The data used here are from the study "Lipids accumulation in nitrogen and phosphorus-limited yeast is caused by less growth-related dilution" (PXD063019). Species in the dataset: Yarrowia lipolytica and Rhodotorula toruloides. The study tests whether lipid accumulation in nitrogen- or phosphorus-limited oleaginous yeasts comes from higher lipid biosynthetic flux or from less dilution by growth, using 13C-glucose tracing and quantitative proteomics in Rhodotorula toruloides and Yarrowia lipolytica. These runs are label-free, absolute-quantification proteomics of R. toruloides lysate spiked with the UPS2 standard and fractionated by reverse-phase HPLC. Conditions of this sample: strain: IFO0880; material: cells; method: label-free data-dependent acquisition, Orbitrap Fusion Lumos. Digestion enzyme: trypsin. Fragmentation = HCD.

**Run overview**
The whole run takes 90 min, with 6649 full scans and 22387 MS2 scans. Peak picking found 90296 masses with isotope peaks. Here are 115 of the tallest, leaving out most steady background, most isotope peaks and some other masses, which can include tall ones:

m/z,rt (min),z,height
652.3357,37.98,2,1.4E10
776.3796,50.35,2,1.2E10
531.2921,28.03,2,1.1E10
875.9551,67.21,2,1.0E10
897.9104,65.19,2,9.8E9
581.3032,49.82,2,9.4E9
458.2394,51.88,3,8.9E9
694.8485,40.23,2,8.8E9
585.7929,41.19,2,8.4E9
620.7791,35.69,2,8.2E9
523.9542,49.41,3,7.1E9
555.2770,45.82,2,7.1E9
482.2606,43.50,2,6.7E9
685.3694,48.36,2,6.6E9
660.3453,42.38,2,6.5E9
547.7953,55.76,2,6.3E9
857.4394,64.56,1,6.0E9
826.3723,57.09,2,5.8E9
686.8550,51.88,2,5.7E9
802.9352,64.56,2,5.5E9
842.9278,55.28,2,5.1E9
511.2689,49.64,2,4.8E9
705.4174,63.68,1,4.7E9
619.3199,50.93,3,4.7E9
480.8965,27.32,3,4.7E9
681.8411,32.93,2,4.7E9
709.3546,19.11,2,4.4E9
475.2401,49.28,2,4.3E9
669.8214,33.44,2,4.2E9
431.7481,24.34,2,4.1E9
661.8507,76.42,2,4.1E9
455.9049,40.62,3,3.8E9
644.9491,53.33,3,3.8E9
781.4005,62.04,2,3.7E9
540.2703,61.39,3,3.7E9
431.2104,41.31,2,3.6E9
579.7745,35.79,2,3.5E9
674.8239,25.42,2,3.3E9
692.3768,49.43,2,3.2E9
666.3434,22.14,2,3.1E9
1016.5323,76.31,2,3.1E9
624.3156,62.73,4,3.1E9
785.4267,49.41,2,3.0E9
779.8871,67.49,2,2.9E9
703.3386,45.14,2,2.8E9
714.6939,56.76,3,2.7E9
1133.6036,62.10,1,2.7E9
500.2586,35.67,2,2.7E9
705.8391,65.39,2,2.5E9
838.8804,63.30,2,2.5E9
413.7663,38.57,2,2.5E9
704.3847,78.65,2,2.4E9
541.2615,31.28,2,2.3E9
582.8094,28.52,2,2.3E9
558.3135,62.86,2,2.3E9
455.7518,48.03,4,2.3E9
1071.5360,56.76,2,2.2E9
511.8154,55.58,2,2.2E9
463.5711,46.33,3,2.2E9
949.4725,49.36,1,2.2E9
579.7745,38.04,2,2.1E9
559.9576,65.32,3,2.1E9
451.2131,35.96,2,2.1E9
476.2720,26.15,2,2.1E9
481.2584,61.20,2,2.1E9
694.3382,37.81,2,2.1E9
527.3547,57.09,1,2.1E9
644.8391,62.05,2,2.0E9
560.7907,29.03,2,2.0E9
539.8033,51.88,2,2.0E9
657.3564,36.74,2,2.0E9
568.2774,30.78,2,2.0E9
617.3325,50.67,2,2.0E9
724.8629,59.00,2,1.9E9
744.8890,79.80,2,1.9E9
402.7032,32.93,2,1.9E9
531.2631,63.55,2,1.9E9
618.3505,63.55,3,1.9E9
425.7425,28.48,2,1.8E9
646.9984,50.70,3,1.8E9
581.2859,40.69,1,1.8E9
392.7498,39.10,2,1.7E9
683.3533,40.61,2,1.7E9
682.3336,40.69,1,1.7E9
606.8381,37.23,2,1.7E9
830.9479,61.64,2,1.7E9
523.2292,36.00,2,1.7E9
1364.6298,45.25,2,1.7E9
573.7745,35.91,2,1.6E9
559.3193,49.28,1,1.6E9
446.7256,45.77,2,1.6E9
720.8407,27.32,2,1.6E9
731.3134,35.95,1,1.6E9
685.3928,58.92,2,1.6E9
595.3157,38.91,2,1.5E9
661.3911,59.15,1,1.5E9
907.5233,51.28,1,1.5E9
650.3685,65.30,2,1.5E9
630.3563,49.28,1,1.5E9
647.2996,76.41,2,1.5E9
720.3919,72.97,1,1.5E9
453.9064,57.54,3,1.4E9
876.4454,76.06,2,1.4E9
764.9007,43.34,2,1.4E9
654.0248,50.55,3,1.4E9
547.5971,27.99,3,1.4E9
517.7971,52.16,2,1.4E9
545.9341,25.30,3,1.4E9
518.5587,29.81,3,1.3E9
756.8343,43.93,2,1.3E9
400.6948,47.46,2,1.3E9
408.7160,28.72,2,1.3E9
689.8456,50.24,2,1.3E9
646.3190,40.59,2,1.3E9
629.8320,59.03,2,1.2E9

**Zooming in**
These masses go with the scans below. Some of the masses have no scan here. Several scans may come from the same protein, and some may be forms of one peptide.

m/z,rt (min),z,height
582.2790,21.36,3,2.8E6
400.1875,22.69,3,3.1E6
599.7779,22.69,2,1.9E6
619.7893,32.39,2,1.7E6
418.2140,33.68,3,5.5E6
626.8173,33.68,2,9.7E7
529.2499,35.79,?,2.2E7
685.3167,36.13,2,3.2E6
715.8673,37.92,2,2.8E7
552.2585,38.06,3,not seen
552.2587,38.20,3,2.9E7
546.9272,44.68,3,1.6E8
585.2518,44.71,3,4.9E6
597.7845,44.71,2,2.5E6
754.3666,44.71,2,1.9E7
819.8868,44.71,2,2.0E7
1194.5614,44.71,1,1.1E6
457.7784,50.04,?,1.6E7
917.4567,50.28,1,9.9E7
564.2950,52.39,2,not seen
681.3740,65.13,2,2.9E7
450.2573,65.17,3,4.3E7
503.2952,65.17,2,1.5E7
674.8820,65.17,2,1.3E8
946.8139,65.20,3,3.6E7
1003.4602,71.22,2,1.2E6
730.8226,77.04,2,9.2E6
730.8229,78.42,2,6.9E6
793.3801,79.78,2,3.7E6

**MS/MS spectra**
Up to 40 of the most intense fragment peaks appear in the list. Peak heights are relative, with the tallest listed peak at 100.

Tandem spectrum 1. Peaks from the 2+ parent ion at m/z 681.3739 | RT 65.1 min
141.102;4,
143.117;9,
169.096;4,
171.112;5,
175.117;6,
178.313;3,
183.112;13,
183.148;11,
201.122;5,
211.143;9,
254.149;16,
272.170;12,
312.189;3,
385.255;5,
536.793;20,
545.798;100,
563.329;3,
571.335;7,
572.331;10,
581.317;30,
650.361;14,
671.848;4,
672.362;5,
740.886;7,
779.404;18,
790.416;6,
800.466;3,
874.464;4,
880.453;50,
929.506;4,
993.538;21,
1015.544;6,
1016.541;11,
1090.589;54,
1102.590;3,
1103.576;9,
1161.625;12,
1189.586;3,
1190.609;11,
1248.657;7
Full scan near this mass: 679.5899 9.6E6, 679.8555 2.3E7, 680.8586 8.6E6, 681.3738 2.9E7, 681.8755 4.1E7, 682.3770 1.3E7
Annotation:
175.117 y1
563.329 y4
650.361 y5
779.404 y6
880.453 y7
993.538 y8
1090.589 y9
545.798 y9(2+)
1161.625 y10
581.317 y10(2+)
1248.657 y11
201.122 b2
536.793 y9-18(2+)
183.112 b2-18
254.149 b3-18
141.102 internal AP-28
169.096 internal AP
183.148 internal PL-28
211.143 internal PL
312.189 internal PLT
Putative IDs:
- LSAPLTESQFLR [0.99]

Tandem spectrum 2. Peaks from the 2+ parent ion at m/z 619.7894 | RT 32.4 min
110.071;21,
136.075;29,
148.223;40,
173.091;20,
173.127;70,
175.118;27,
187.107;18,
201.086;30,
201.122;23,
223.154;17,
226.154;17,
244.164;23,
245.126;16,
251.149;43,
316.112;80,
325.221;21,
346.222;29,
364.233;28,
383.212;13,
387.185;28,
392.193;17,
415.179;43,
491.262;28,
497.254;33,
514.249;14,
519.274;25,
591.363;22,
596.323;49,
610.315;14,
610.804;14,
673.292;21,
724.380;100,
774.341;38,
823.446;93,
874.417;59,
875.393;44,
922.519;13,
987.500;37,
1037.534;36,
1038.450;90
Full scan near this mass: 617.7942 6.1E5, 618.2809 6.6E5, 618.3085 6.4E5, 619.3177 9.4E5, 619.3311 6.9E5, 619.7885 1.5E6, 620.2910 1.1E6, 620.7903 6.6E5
Annotation:
244.164 y2
673.292 y6
774.341 y7
875.393 y8
1038.450 y9
201.122 b2
226.154 y2-18
173.127 a2
136.075 imm Y
Putative IDs:
- TVYTTGGSC[+125.0477]PK [0.95]

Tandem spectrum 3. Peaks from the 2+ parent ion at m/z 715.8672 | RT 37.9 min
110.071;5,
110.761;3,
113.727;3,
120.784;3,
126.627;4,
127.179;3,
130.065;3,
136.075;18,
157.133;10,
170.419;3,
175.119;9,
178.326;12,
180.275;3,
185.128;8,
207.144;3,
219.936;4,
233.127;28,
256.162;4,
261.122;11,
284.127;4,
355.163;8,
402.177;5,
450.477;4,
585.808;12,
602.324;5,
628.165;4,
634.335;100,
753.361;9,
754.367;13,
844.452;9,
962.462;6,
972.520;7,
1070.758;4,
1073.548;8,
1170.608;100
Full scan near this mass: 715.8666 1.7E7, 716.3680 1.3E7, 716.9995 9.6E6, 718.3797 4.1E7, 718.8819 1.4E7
Annotation:
175.119 y1
602.324 y5
844.452 y7
1073.548 y9
1170.608 y10
585.808 y10(2+)
634.335 y11(2+)
261.122 b2
233.127 a2
136.075 imm Y
Putative IDs:
- YPPTQELTTPQR [0.99]

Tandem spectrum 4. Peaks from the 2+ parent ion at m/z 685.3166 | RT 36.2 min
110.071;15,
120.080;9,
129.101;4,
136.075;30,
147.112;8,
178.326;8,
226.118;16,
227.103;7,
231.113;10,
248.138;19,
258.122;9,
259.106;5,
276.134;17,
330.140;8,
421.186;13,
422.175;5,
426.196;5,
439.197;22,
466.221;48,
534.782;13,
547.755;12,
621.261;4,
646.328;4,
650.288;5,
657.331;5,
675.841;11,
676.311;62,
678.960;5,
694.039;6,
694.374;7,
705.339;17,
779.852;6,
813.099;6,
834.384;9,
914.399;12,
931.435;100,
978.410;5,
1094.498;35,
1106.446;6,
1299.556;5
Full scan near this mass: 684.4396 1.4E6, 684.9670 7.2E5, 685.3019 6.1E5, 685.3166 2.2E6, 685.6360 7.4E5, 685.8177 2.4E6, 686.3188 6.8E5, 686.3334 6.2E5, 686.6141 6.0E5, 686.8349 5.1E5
Annotation:
147.112 y1
705.339 y6
834.384 y7
931.435 y8
466.221 y8(2+)
1094.498 y9
547.755 y9(2+)
276.134 b2
439.197 b3
129.101 y1-18
258.122 b2-18
259.106 b2-17
421.186 b3-18
422.175 b3-17
1106.446 b9-18
248.138 a2
676.311 p-18(2+)
227.103 internal PE
120.080 imm F
136.075 imm Y
Putative IDs:
- QFYPESDEQVK [0.99]

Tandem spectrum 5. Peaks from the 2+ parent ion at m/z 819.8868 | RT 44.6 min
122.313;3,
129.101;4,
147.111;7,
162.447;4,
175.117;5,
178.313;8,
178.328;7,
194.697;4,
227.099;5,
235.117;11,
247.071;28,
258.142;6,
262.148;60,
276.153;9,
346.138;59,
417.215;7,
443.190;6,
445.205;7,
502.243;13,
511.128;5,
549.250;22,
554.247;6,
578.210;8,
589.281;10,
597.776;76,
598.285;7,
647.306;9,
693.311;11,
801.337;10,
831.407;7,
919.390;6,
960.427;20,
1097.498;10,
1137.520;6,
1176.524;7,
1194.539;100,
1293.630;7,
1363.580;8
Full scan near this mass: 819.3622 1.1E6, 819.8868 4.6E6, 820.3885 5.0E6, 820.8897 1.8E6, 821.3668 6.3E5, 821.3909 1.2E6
Annotation:
147.111 y1
276.153 y2
502.243 y4
589.281 y5
831.407 y7
960.427 y8
1097.498 y9
549.250 y9(2+)
1194.539 y10
597.776 y10(2+)
1293.630 y11
647.306 y11(2+)
247.071 b2
346.138 b3
445.205 b4
1137.520 b10
1363.580 b12
129.101 y1-18
258.142 y2-18
1176.524 y10-18
919.390 b8-18
417.215 a4
227.099 internal PE
235.117 internal PH
693.311 internal PHEELS
Putative IDs:
- MDVVPHEELSPEEK [0.99]

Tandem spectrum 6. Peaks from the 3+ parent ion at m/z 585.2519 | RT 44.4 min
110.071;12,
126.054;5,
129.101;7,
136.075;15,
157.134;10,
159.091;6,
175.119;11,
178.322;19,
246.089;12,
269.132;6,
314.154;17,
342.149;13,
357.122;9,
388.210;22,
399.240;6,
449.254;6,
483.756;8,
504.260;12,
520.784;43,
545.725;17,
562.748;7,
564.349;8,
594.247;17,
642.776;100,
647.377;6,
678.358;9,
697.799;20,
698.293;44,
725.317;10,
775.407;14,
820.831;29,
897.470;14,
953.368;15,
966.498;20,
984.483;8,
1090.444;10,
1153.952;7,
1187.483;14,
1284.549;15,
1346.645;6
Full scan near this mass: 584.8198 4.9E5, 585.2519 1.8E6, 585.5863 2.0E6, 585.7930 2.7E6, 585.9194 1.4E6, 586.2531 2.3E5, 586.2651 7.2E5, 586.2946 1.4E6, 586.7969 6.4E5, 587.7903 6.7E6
Annotation:
175.119 y1
725.317 y6
953.368 y7
1090.444 y8
545.725 y8(2+)
1187.483 y9
594.247 y9(2+)
1284.549 y10
642.776 y10(2+)
820.831 y12(2+)
342.149 b2
697.799 y11-18(2+)
698.293 y11-17(2+)
314.154 a2
357.122 internal C[+125.0477]Q
110.071 imm H
136.075 imm Y
Putative IDs:
- LC[+125.0477]QPPHC[+125.0477]YANSDR [0.99]

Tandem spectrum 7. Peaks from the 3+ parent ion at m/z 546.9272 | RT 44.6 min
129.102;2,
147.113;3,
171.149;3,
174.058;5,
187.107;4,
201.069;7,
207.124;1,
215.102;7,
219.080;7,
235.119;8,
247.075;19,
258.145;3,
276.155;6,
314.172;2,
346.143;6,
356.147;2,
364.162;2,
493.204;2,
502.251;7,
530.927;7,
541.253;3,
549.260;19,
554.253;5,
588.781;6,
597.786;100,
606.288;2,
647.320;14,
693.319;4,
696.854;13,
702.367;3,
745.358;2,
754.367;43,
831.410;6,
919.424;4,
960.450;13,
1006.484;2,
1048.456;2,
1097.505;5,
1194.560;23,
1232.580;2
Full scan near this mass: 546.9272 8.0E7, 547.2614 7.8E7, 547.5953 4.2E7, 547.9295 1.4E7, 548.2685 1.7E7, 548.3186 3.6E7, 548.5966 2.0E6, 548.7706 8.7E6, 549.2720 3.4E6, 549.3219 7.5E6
The same neutral mass as scan 5, in a different charge state and at about the same time. Shared peaks include scan 5's y2, y4, y7, y9, y9(2+), y10, y10(2+) and y11(2+).
Annotation:
147.113 y1
276.155 y2
502.251 y4
702.367 y6
831.410 y7
960.450 y8
1097.505 y9
549.260 y9(2+)
1194.560 y10
597.786 y10(2+)
647.320 y11(2+)
696.854 y12(2+)
754.367 y13(2+)
247.075 b2
346.143 b3
129.102 y1-18
258.145 y2-18
588.781 y10-18(2+)
745.358 y13-18(2+)
219.080 a2
541.253 p-17(3+)
187.107 internal DV-28
207.124 internal PH-28
215.102 internal DV
235.119 internal PH
314.172 internal DVV
356.147 internal PEE
364.162 internal PHE
493.204 internal PHEE
606.288 internal PHEEL
693.319 internal PHEELS
Putative IDs:
- MDVVPHEELSPEEK [0.99]

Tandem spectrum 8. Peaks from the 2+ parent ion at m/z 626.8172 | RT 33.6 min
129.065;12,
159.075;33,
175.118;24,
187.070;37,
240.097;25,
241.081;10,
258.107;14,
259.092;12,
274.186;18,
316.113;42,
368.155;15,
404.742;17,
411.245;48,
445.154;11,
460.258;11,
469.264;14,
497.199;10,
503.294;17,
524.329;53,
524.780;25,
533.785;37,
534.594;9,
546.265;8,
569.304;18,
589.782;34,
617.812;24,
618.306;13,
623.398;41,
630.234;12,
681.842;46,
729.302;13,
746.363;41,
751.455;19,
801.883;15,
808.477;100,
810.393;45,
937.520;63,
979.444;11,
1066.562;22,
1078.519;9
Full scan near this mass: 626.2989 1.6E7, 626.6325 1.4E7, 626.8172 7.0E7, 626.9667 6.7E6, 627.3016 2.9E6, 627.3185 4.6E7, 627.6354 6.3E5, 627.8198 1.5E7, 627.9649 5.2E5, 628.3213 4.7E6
Annotation:
175.118 y1
274.186 y2
411.245 y3
524.329 y4
623.398 y5
751.455 y6
808.477 y7
404.742 y7(2+)
937.520 y8
469.264 y8(2+)
1066.562 y9
533.785 y9(2+)
569.304 y10(2+)
187.070 b2
316.113 b3
445.154 b4
630.234 b6
729.302 b7
979.444 b9
1078.519 b10
460.258 y8-18(2+)
524.780 y9-18(2+)
159.075 a2
617.812 p-18(2+)
618.306 p-17(2+)
241.081 internal EE-18
259.092 internal EE
Putative IDs:
- DAEEGQVLHVR [0.99]

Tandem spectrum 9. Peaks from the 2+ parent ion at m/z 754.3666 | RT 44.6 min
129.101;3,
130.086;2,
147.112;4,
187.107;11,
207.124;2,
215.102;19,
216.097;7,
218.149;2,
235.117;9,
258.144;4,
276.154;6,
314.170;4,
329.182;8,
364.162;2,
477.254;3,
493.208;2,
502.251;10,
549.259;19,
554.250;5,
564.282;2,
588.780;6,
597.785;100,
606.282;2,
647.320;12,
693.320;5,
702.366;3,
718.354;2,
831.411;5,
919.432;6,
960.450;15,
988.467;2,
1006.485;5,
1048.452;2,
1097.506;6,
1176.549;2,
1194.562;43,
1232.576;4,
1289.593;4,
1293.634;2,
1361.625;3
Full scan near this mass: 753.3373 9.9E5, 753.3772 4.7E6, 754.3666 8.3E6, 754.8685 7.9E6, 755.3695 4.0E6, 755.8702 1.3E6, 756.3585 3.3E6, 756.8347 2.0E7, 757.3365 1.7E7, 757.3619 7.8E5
Compared with scan 5, this peptide measures about 131.04 Da lighter. The two peak together, so the shorter may have broken off the longer in the ion source. The peaks in common include scan 5's y4, y7, y9, y9(2+), y10, y10(2+), y11 and y11(2+). Shifted by that mass: that scan's b3 to 215.102 (b2 here), b4 to 314.170 (b3 here), b10 to 1006.485 (b9 here).
Annotation:
147.112 y1
276.154 y2
502.251 y4
702.366 y6
831.411 y7
960.450 y8
1097.506 y9
549.259 y9(2+)
1194.562 y10
597.785 y10(2+)
1293.634 y11
647.320 y11(2+)
215.102 b2
314.170 b3
1006.485 b9
1232.576 b11
1361.625 b12
129.101 y1-18
130.086 y1-17
258.144 y2-18
1176.549 y10-18
588.780 y10-18(2+)
988.467 b9-18
187.107 a2
207.124 internal PH-28
235.117 internal PH
364.162 internal PHE
693.320 internal PHEELS
Putative IDs:
- DVVPHEELSPEEK [0.99]

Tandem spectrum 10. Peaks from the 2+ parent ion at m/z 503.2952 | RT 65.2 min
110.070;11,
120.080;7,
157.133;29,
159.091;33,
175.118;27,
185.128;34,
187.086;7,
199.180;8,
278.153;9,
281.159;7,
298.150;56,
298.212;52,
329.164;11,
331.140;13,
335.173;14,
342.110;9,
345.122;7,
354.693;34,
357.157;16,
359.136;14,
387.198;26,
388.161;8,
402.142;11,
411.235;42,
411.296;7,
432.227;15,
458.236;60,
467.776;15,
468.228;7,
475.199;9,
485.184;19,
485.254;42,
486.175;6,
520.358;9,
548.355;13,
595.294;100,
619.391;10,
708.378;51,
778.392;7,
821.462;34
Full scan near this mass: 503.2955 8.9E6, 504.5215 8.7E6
Annotation:
175.118 y1
387.198 y3
458.236 y4
595.294 y5
298.150 y5(2+)
708.378 y6
354.693 y6(2+)
821.462 y7
411.235 y7(2+)
467.776 y8(2+)
185.128 b2
298.212 b3
411.296 b4
548.355 b5
619.391 b6
157.133 a2
520.358 a5
110.070 imm H
Putative IDs:
- ALLLHAPDR [0.99]

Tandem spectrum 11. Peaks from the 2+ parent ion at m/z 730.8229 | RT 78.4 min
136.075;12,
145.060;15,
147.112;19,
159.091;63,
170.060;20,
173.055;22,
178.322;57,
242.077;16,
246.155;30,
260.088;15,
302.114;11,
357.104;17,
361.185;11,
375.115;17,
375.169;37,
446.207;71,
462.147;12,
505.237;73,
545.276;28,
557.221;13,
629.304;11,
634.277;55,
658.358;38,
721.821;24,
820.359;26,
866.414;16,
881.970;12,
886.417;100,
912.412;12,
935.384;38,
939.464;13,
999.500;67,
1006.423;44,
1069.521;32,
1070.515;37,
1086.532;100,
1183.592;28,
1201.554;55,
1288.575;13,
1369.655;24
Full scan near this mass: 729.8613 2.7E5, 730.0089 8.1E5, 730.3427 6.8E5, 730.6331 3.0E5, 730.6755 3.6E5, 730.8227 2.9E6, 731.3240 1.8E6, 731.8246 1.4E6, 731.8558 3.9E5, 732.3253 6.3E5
Annotation:
147.112 y1
375.169 y2
446.207 y3
545.276 y4
658.358 y5
886.417 y6
999.500 y7
1086.532 y8
1201.554 y9
173.055 b2
260.088 b3
375.115 b4
462.147 b5
242.077 b3-18
357.104 b4-18
557.221 b6-18
145.060 a2
721.821 p-18(2+)
Putative IDs:
- DGSDSLC[+125.0477]LVAC[+125.0477]K [0.99]
Likely co-fragmented peptide: WGTLTHELMIADWEGSDAR [z=3] - y2 246.155, y3 361.185, y5 505.237, y6 634.277, y7 820.359, y8 935.384, y9 1006.423

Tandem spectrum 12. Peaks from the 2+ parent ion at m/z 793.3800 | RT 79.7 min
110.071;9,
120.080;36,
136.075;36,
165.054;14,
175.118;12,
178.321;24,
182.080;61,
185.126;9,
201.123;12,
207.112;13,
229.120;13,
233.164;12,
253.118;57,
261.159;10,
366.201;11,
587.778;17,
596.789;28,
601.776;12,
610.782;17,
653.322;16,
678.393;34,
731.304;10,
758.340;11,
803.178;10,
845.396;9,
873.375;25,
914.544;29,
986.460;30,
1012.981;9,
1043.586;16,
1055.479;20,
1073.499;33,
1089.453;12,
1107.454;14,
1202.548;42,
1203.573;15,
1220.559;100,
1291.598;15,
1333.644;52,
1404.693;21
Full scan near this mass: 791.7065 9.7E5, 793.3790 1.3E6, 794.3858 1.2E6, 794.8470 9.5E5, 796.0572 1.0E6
Annotation:
182.080 y1
253.118 y2
366.201 y3
229.120 b2
873.375 b8
986.460 b9
1073.499 b10
1220.559 b11
610.782 b11(2+)
1333.644 b12
1404.693 b13
1055.479 b10-18
1202.548 b11-18
601.776 b11-18(2+)
201.123 a2
233.164 internal FL-28
261.159 internal FL
110.071 imm H
120.080 imm F
136.075 imm Y
Putative IDs:
- LDYGTGHELSFLAY [0.99]

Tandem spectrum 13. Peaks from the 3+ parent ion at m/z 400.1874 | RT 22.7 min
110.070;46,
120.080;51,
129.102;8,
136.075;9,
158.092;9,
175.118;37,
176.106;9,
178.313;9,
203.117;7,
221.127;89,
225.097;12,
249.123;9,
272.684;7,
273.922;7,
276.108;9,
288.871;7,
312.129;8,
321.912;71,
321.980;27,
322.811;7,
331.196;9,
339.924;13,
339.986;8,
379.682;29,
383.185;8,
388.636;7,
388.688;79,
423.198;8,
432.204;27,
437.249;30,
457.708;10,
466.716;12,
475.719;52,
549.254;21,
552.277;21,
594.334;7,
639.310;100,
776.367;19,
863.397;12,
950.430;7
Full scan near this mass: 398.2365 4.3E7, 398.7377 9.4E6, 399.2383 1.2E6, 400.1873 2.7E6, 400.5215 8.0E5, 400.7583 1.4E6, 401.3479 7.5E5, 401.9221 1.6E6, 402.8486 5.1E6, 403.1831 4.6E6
Annotation:
175.118 y1
437.249 y3
552.277 y4
639.310 y5
776.367 y6
388.688 y6(2+)
863.397 y7
432.204 y7(2+)
950.430 y8
475.719 y8(2+)
549.254 y9(2+)
249.123 b2
158.092 y1-17
379.682 y6-18(2+)
423.198 y7-18(2+)
466.716 y8-18(2+)
221.127 a2
225.097 internal SH
312.129 internal SSH
110.070 imm H
120.080 imm F
136.075 imm Y
Putative IDs:
- TFSSHSDYVR [0.99]

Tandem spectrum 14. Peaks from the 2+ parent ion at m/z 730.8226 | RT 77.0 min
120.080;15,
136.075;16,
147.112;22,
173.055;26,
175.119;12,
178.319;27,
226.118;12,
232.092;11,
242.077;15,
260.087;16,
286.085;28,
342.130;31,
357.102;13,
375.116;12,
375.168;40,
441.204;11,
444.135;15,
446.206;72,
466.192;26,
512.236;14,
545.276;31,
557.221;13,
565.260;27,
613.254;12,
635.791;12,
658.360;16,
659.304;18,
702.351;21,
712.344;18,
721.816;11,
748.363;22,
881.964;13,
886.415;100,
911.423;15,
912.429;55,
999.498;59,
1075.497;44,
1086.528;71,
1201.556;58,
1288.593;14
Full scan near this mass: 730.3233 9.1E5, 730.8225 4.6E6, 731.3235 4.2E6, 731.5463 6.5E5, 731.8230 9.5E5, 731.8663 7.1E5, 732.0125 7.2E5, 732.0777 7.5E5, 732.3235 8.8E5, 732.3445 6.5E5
The same precursor as scan 11. Recurring here: scan 11's y2, y3, y4, y5, y6, y7, y8 and y9.
Annotation:
147.112 y1
375.168 y2
446.206 y3
545.276 y4
658.360 y5
886.415 y6
999.498 y7
1086.528 y8
1201.556 y9
1288.593 y10
173.055 b2
260.087 b3
375.116 b4
635.791 y10-18(2+)
242.077 b3-18
357.102 b4-18
444.135 b5-18
557.221 b6-18
232.092 a3
721.816 p-18(2+)
Putative IDs:
- DGSDSLC[+125.0477]LVAC[+125.0477]K [0.99]

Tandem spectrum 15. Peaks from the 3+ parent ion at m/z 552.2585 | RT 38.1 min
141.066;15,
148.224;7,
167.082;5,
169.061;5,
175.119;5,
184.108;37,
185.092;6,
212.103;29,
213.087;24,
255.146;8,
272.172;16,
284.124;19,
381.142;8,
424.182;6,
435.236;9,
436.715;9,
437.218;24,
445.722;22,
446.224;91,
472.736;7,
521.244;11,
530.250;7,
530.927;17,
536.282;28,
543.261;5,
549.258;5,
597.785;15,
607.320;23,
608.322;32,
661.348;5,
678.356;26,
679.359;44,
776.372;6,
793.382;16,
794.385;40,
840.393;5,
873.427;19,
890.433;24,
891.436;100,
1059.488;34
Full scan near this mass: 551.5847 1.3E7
Annotation:
549.258 y9(2+)
597.785 y10(2+)
530.927 p-64(3+)
Putative IDs:
- M[+15.9949]DVVPHEELSPEEK [0.60]
- none of these [0.40]

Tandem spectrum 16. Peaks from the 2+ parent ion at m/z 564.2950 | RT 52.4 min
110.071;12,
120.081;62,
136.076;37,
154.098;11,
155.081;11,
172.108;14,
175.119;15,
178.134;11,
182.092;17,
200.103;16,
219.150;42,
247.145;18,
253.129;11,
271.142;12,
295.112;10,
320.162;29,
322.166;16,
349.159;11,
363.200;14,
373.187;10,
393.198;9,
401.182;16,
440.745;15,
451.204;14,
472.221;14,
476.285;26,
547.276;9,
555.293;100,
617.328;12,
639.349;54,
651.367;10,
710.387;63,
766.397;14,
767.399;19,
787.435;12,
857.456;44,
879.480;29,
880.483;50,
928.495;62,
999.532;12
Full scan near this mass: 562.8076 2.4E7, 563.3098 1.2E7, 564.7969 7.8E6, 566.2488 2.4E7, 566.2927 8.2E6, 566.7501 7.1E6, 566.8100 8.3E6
Annotation:
175.119 y1
363.200 y3
476.285 y4
639.349 y5
710.387 y6
857.456 y7
928.495 y8
999.532 y9
200.103 b2
271.142 b3
182.092 b2-18
253.129 b3-18
401.182 b4-17
472.221 b5-17
172.108 a2
555.293 p-18(2+)
120.081 imm F
136.076 imm Y
Putative IDs:
- QAAFAYLTSR [0.99]

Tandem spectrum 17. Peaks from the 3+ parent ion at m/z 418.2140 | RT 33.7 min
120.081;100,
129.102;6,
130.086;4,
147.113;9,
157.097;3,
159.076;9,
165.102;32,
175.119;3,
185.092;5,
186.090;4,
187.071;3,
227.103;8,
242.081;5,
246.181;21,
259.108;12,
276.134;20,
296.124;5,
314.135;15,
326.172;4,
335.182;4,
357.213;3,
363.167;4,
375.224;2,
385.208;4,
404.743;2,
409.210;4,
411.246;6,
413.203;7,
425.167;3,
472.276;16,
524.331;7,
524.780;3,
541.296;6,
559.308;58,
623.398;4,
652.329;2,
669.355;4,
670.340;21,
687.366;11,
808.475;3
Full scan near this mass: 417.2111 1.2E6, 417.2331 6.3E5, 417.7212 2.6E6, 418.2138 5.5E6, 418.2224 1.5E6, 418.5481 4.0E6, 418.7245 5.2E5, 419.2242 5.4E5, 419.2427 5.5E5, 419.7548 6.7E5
Same neutral mass as scan 8, in a different charge state and at about the same time. The peaks in common include that scan's b2, y1, y3, y4, y5, y7 and y7(2+).
Annotation:
175.119 y1
411.246 y3
524.331 y4
623.398 y5
808.475 y7
404.743 y7(2+)
187.071 b2
524.780 y9-18(2+)
159.076 a2
Putative IDs:
- DAEEGQVLHVR [0.90]

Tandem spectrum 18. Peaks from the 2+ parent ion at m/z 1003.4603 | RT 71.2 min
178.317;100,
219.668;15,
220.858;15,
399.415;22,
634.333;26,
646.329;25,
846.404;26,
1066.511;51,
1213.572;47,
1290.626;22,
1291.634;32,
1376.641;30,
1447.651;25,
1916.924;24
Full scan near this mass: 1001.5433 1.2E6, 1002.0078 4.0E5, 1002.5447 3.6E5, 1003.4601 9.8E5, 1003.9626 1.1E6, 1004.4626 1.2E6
Annotation:
634.333 y6
846.404 y8
1066.511 y10
1213.572 y11
1376.641 y12
1447.651 y13
Putative IDs:
- VGMAEAAYFGYPDGTVMAR [0.90]

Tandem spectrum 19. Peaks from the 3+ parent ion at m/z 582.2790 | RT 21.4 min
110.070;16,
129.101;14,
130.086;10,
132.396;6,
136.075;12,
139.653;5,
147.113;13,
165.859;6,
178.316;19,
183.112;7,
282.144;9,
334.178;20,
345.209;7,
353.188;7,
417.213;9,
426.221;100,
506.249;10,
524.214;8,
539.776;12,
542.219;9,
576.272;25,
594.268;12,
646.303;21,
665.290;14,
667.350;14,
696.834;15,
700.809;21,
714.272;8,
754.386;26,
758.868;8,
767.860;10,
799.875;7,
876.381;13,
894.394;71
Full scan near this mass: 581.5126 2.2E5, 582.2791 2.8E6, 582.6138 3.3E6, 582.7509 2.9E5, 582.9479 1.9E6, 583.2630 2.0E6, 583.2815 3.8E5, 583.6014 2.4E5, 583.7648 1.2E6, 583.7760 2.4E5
Annotation:
147.113 y1
345.209 y3
667.350 y6
334.178 y6(2+)
754.386 y7
426.221 y8(2+)
646.303 y12(2+)
696.834 y13(2+)
767.860 y15(2+)
282.144 b3
353.188 b4
894.394 b9
665.290 b13(2+)
700.809 b14(2+)
799.875 b16(2+)
129.101 y1-18
130.086 y1-17
417.213 y8-18(2+)
758.868 y15-18(2+)
876.381 b9-18
183.112 a2
576.272 p-18(3+)
110.070 imm H
Putative IDs:
- [-17.0265]-QVAATHTSDPSHNAPTK [0.99]

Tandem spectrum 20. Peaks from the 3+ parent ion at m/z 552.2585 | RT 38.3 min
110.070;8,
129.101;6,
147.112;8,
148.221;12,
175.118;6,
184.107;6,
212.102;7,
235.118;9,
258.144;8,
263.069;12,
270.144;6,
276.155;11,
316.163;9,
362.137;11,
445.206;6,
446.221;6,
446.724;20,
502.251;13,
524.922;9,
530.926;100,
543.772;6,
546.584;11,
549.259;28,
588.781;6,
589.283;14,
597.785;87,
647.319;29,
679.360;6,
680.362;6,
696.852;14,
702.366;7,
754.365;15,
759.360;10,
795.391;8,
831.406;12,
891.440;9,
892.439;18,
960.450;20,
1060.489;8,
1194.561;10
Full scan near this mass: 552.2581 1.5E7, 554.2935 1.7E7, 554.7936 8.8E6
Relative to scan 7, this peptide measures about 15.99 Da heavier. Recurring here: that scan's y7, y8, y9(2+), y10, y10(2+), y11(2+), y12(2+) and y13(2+). Moved by the same mass: scan 7's b2 to 263.069, b3 to 362.137.
Annotation:
147.112 y1
276.155 y2
502.251 y4
589.283 y5
702.366 y6
831.406 y7
960.450 y8
549.259 y9(2+)
1194.561 y10
597.785 y10(2+)
647.319 y11(2+)
696.852 y12(2+)
754.365 y13(2+)
263.069 b2
362.137 b3
129.101 y1-18
258.144 y2-18
588.781 y10-18(2+)
530.926 p-64(3+)
546.584 p-17(3+)
235.118 internal PH
110.070 imm H
Putative IDs:
- M[+15.9949]DVVPHEELSPEEK [0.99]

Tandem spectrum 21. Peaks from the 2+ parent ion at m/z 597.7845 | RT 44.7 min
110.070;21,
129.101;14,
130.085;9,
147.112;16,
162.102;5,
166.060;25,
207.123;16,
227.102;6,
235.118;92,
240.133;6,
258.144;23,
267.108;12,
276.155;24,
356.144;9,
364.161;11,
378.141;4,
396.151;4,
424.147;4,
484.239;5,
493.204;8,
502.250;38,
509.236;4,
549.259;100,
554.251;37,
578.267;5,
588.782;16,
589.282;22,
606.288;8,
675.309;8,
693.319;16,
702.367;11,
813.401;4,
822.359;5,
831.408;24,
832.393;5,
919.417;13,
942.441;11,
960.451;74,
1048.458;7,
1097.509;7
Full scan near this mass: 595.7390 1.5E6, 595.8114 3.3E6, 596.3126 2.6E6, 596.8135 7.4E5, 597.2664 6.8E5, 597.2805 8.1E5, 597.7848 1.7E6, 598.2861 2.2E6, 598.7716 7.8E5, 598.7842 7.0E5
Compared with scan 9, this peptide measures about 313.16 Da lighter. The two peak together, so the shorter may have broken off the longer in the ion source. Shared peaks include that scan's y1, y2, y4, y6, y7, y8, y9 and y9(2+). Moved by the same mass: that scan's b9 to 693.319 (b6 here), b11 to 919.417 (b8 here), b12 to 1048.458 (b9 here).
Annotation:
147.112 y1
276.155 y2
502.250 y4
589.282 y5
702.367 y6
831.408 y7
960.451 y8
1097.509 y9
549.259 y9(2+)
235.118 b2
364.161 b3
493.204 b4
606.288 b5
693.319 b6
919.417 b8
1048.458 b9
129.101 y1-18
130.085 y1-17
258.144 y2-18
484.239 y4-18
813.401 y7-18
942.441 y8-18
675.309 b6-18
207.123 a2
588.782 p-18(2+)
227.102 internal PE
267.108 internal HE
356.144 internal PEE
378.141 internal HEE-18
396.151 internal HEE
509.236 internal HEEL
110.070 imm H
Putative IDs:
- PHEELSPEEK [0.99]

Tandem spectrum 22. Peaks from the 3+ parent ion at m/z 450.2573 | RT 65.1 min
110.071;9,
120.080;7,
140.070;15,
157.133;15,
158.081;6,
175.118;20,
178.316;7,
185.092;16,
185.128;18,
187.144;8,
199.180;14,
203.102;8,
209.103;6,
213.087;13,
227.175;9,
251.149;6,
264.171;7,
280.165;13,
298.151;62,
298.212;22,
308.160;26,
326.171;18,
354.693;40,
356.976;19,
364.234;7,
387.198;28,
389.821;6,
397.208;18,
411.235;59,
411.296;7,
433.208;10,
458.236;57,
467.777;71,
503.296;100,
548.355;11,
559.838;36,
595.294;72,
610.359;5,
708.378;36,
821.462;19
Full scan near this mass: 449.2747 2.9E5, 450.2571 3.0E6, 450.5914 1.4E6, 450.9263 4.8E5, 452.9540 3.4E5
Relative to scan 10, this peptide measures about 343.17 Da heavier. The two peak together, so the shorter may have broken off the longer in the ion source. Recurring here: that scan's y4, y5, y5(2+), y6, y6(2+), y7, y7(2+) and y8(2+).
Annotation:
175.118 y1
387.198 y3
458.236 y4
595.294 y5
298.151 y5(2+)
708.378 y6
354.693 y6(2+)
821.462 y7
411.235 y7(2+)
467.777 y8(2+)
503.296 y9(2+)
559.838 y10(2+)
610.359 y11(2+)
213.087 b2-18
326.171 b3-18
397.208 b4-18
203.102 a2
157.133 internal LA-28
185.128 internal LA
199.180 internal LL-28
209.103 internal HA
227.175 internal LL
251.149 internal LH
298.212 internal LAL
364.234 internal LLH
411.296 internal LALL
110.071 imm H
Putative IDs:
- ETLALLLHAPDR [0.99]

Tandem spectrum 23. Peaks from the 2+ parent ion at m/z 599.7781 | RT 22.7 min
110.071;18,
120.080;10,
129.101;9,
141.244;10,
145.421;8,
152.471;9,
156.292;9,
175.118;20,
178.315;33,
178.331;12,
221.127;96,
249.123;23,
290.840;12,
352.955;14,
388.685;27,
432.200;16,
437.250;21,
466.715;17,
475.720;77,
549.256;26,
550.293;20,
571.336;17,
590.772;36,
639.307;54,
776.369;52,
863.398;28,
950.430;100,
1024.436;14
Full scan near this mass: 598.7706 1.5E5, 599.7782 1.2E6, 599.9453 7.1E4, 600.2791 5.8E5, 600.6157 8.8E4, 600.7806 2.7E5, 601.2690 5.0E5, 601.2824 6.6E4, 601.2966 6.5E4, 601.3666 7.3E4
Same neutral mass as scan 13, in a different charge state and at about the same time. Shared peaks include scan 13's y5, y6, y6(2+), y7, y7(2+), y8, y8(2+) and y9(2+).
Annotation:
175.118 y1
437.250 y3
639.307 y5
776.369 y6
388.685 y6(2+)
863.398 y7
432.200 y7(2+)
950.430 y8
475.720 y8(2+)
549.256 y9(2+)
249.123 b2
1024.436 b9
466.715 y8-18(2+)
221.127 a2
590.772 p-18(2+)
110.071 imm H
120.080 imm F
Putative IDs:
- TFSSHSDYVR [0.99]

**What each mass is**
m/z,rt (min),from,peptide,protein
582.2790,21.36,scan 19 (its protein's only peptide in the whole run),[-17.0265]-QVAATHTSDPSHNAPTK,Uncharacterized protein (A0A0K3CC66) (rests on one peptide)
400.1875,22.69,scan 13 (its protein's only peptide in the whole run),TFSSHSDYVR,BY PROTMAP: gi|472581380|gb|EMS19119.1| U3 small nucleolar RNA-associated protein 15 [Rhodosporidium toruloides NP11] gi|647395432|emb|CDR36842.1| RHTO0S02e07536g1_1 [Rhodosporidium toruloides] (A0A0K3CIS0) (rests on one peptide)
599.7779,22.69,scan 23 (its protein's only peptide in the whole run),TFSSHSDYVR,BY PROTMAP: gi|472581380|gb|EMS19119.1| U3 small nucleolar RNA-associated protein 15 [Rhodosporidium toruloides NP11] gi|647395432|emb|CDR36842.1| RHTO0S02e07536g1_1 [Rhodosporidium toruloides] (A0A0K3CIS0) (rests on one peptide)
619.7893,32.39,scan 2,TVYTTGGSC[+125.0477]PK,BY PROTMAP: gi|342319898|gb|EGU11843.1| Co-chaperone protein HscB mitochondrial [Rhodotorula glutinis ATCC 204091] (A0A0K3C8F0)
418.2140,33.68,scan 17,DAEEGQVLHVR,Cleft lip and palate associated transmembrane protein (A0A0K3CK40)
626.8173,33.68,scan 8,DAEEGQVLHVR,Cleft lip and palate associated transmembrane protein (A0A0K3CK40)
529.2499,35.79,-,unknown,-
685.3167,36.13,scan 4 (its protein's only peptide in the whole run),QFYPESDEQVK,BY PROTMAP: gi|472584435|gb|EMS22029.1| williams-Beuren syndrome critical region protein 22 [Rhodosporidium toruloides NP11] gi|647395226|emb|CDR36484.1| RHTO0S02e02806g1_1 [Rhodosporidium toruloides] (A0A0K3CRV5) (rests on one peptide)
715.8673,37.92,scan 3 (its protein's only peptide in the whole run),YPPTQELTTPQR,Phosphatidylinositol 3-kinase VPS34 (A0A0K3C710) (rests on one peptide)
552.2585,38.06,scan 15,M[+15.9949]DVVPHEELSPEEK (uncertain),"Ribose-5-phosphate isomerase (A0A0K3CC83), if the peptide is right"
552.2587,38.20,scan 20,M[+15.9949]DVVPHEELSPEEK,Ribose-5-phosphate isomerase (A0A0K3CC83)
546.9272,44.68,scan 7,MDVVPHEELSPEEK,Ribose-5-phosphate isomerase (A0A0K3CC83)
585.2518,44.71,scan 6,LC[+125.0477]QPPHC[+125.0477]YANSDR,Ribose-5-phosphate isomerase (A0A0K3CC83)
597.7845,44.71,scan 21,PHEELSPEEK,Ribose-5-phosphate isomerase (A0A0K3CC83)
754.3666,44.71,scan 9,DVVPHEELSPEEK,Ribose-5-phosphate isomerase (A0A0K3CC83)
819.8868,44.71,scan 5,MDVVPHEELSPEEK,Ribose-5-phosphate isomerase (A0A0K3CC83)
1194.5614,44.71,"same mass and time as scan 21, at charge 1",PHEELSPEEK,Ribose-5-phosphate isomerase (A0A0K3CC83)
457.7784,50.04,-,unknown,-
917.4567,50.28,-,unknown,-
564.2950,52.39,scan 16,QAAFAYLTSR,Cleft lip and palate associated transmembrane protein (A0A0K3CK40)
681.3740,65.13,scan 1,LSAPLTESQFLR,BY PROTMAP: gi|342319898|gb|EGU11843.1| Co-chaperone protein HscB mitochondrial [Rhodotorula glutinis ATCC 204091] (A0A0K3C8F0)
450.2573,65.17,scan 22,ETLALLLHAPDR,Protein similar to CwfJ C-terminus 1-domain containing protein (A0A2T0A774)
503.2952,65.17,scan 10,ALLLHAPDR,Protein similar to CwfJ C-terminus 1-domain containing protein (A0A2T0A774)
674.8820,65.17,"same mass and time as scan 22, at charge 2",ETLALLLHAPDR,Protein similar to CwfJ C-terminus 1-domain containing protein (A0A2T0A774)
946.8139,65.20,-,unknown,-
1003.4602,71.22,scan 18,VGMAEAAYFGYPDGTVMAR,Ribose-5-phosphate isomerase (A0A0K3CC83)
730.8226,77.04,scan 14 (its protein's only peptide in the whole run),DGSDSLC[+125.0477]LVAC[+125.0477]K,protein-histidine N-methyltransferase (A0A0K3CGI1) (rests on one peptide)
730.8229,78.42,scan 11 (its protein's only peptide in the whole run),DGSDSLC[+125.0477]LVAC[+125.0477]K,protein-histidine N-methyltransferase (A0A0K3CGI1) (rests on one peptide)
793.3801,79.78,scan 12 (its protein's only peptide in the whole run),LDYGTGHELSFLAY,Serine/threonine-protein phosphatase 2A activator (A0A061ANB0) (rests on one peptide)

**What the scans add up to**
- Scans 1 and 2: 2 peptides of BY PROTMAP: gi|342319898|gb|EGU11843.1| Co-chaperone protein HscB mitochondrial [Rhodotorula glutinis ATCC 204091] (FGENESH: predicted gene_2.168, A0A0K3C8F0). These scans cover residues 75-85 and 697-708 of its 778 residues.
- Scans 5, 6, 7, 9, 18, 20 and 21: 5 peptides of Ribose-5-phosphate isomerase (FGENESH: predicted gene_3.472, A0A0K3CC83). These scans cover residues 68-81, 117-129 and 293-311 of its 335 residues. Scan 15 may belong here too.
- Scans 8, 16 and 17: 2 peptides of Cleft lip and palate associated transmembrane protein (FGENESH: predicted gene_12.90, A0A0K3CK40). These scans cover residues 42-51 and 189-199 of its 664 residues.
- Scans 10 and 22: 2 peptides of Protein similar to CwfJ C-terminus 1-domain containing protein (AAT19DRAFT_15416, A0A2T0A774). These scans cover residues 582-593 of its 625 residues.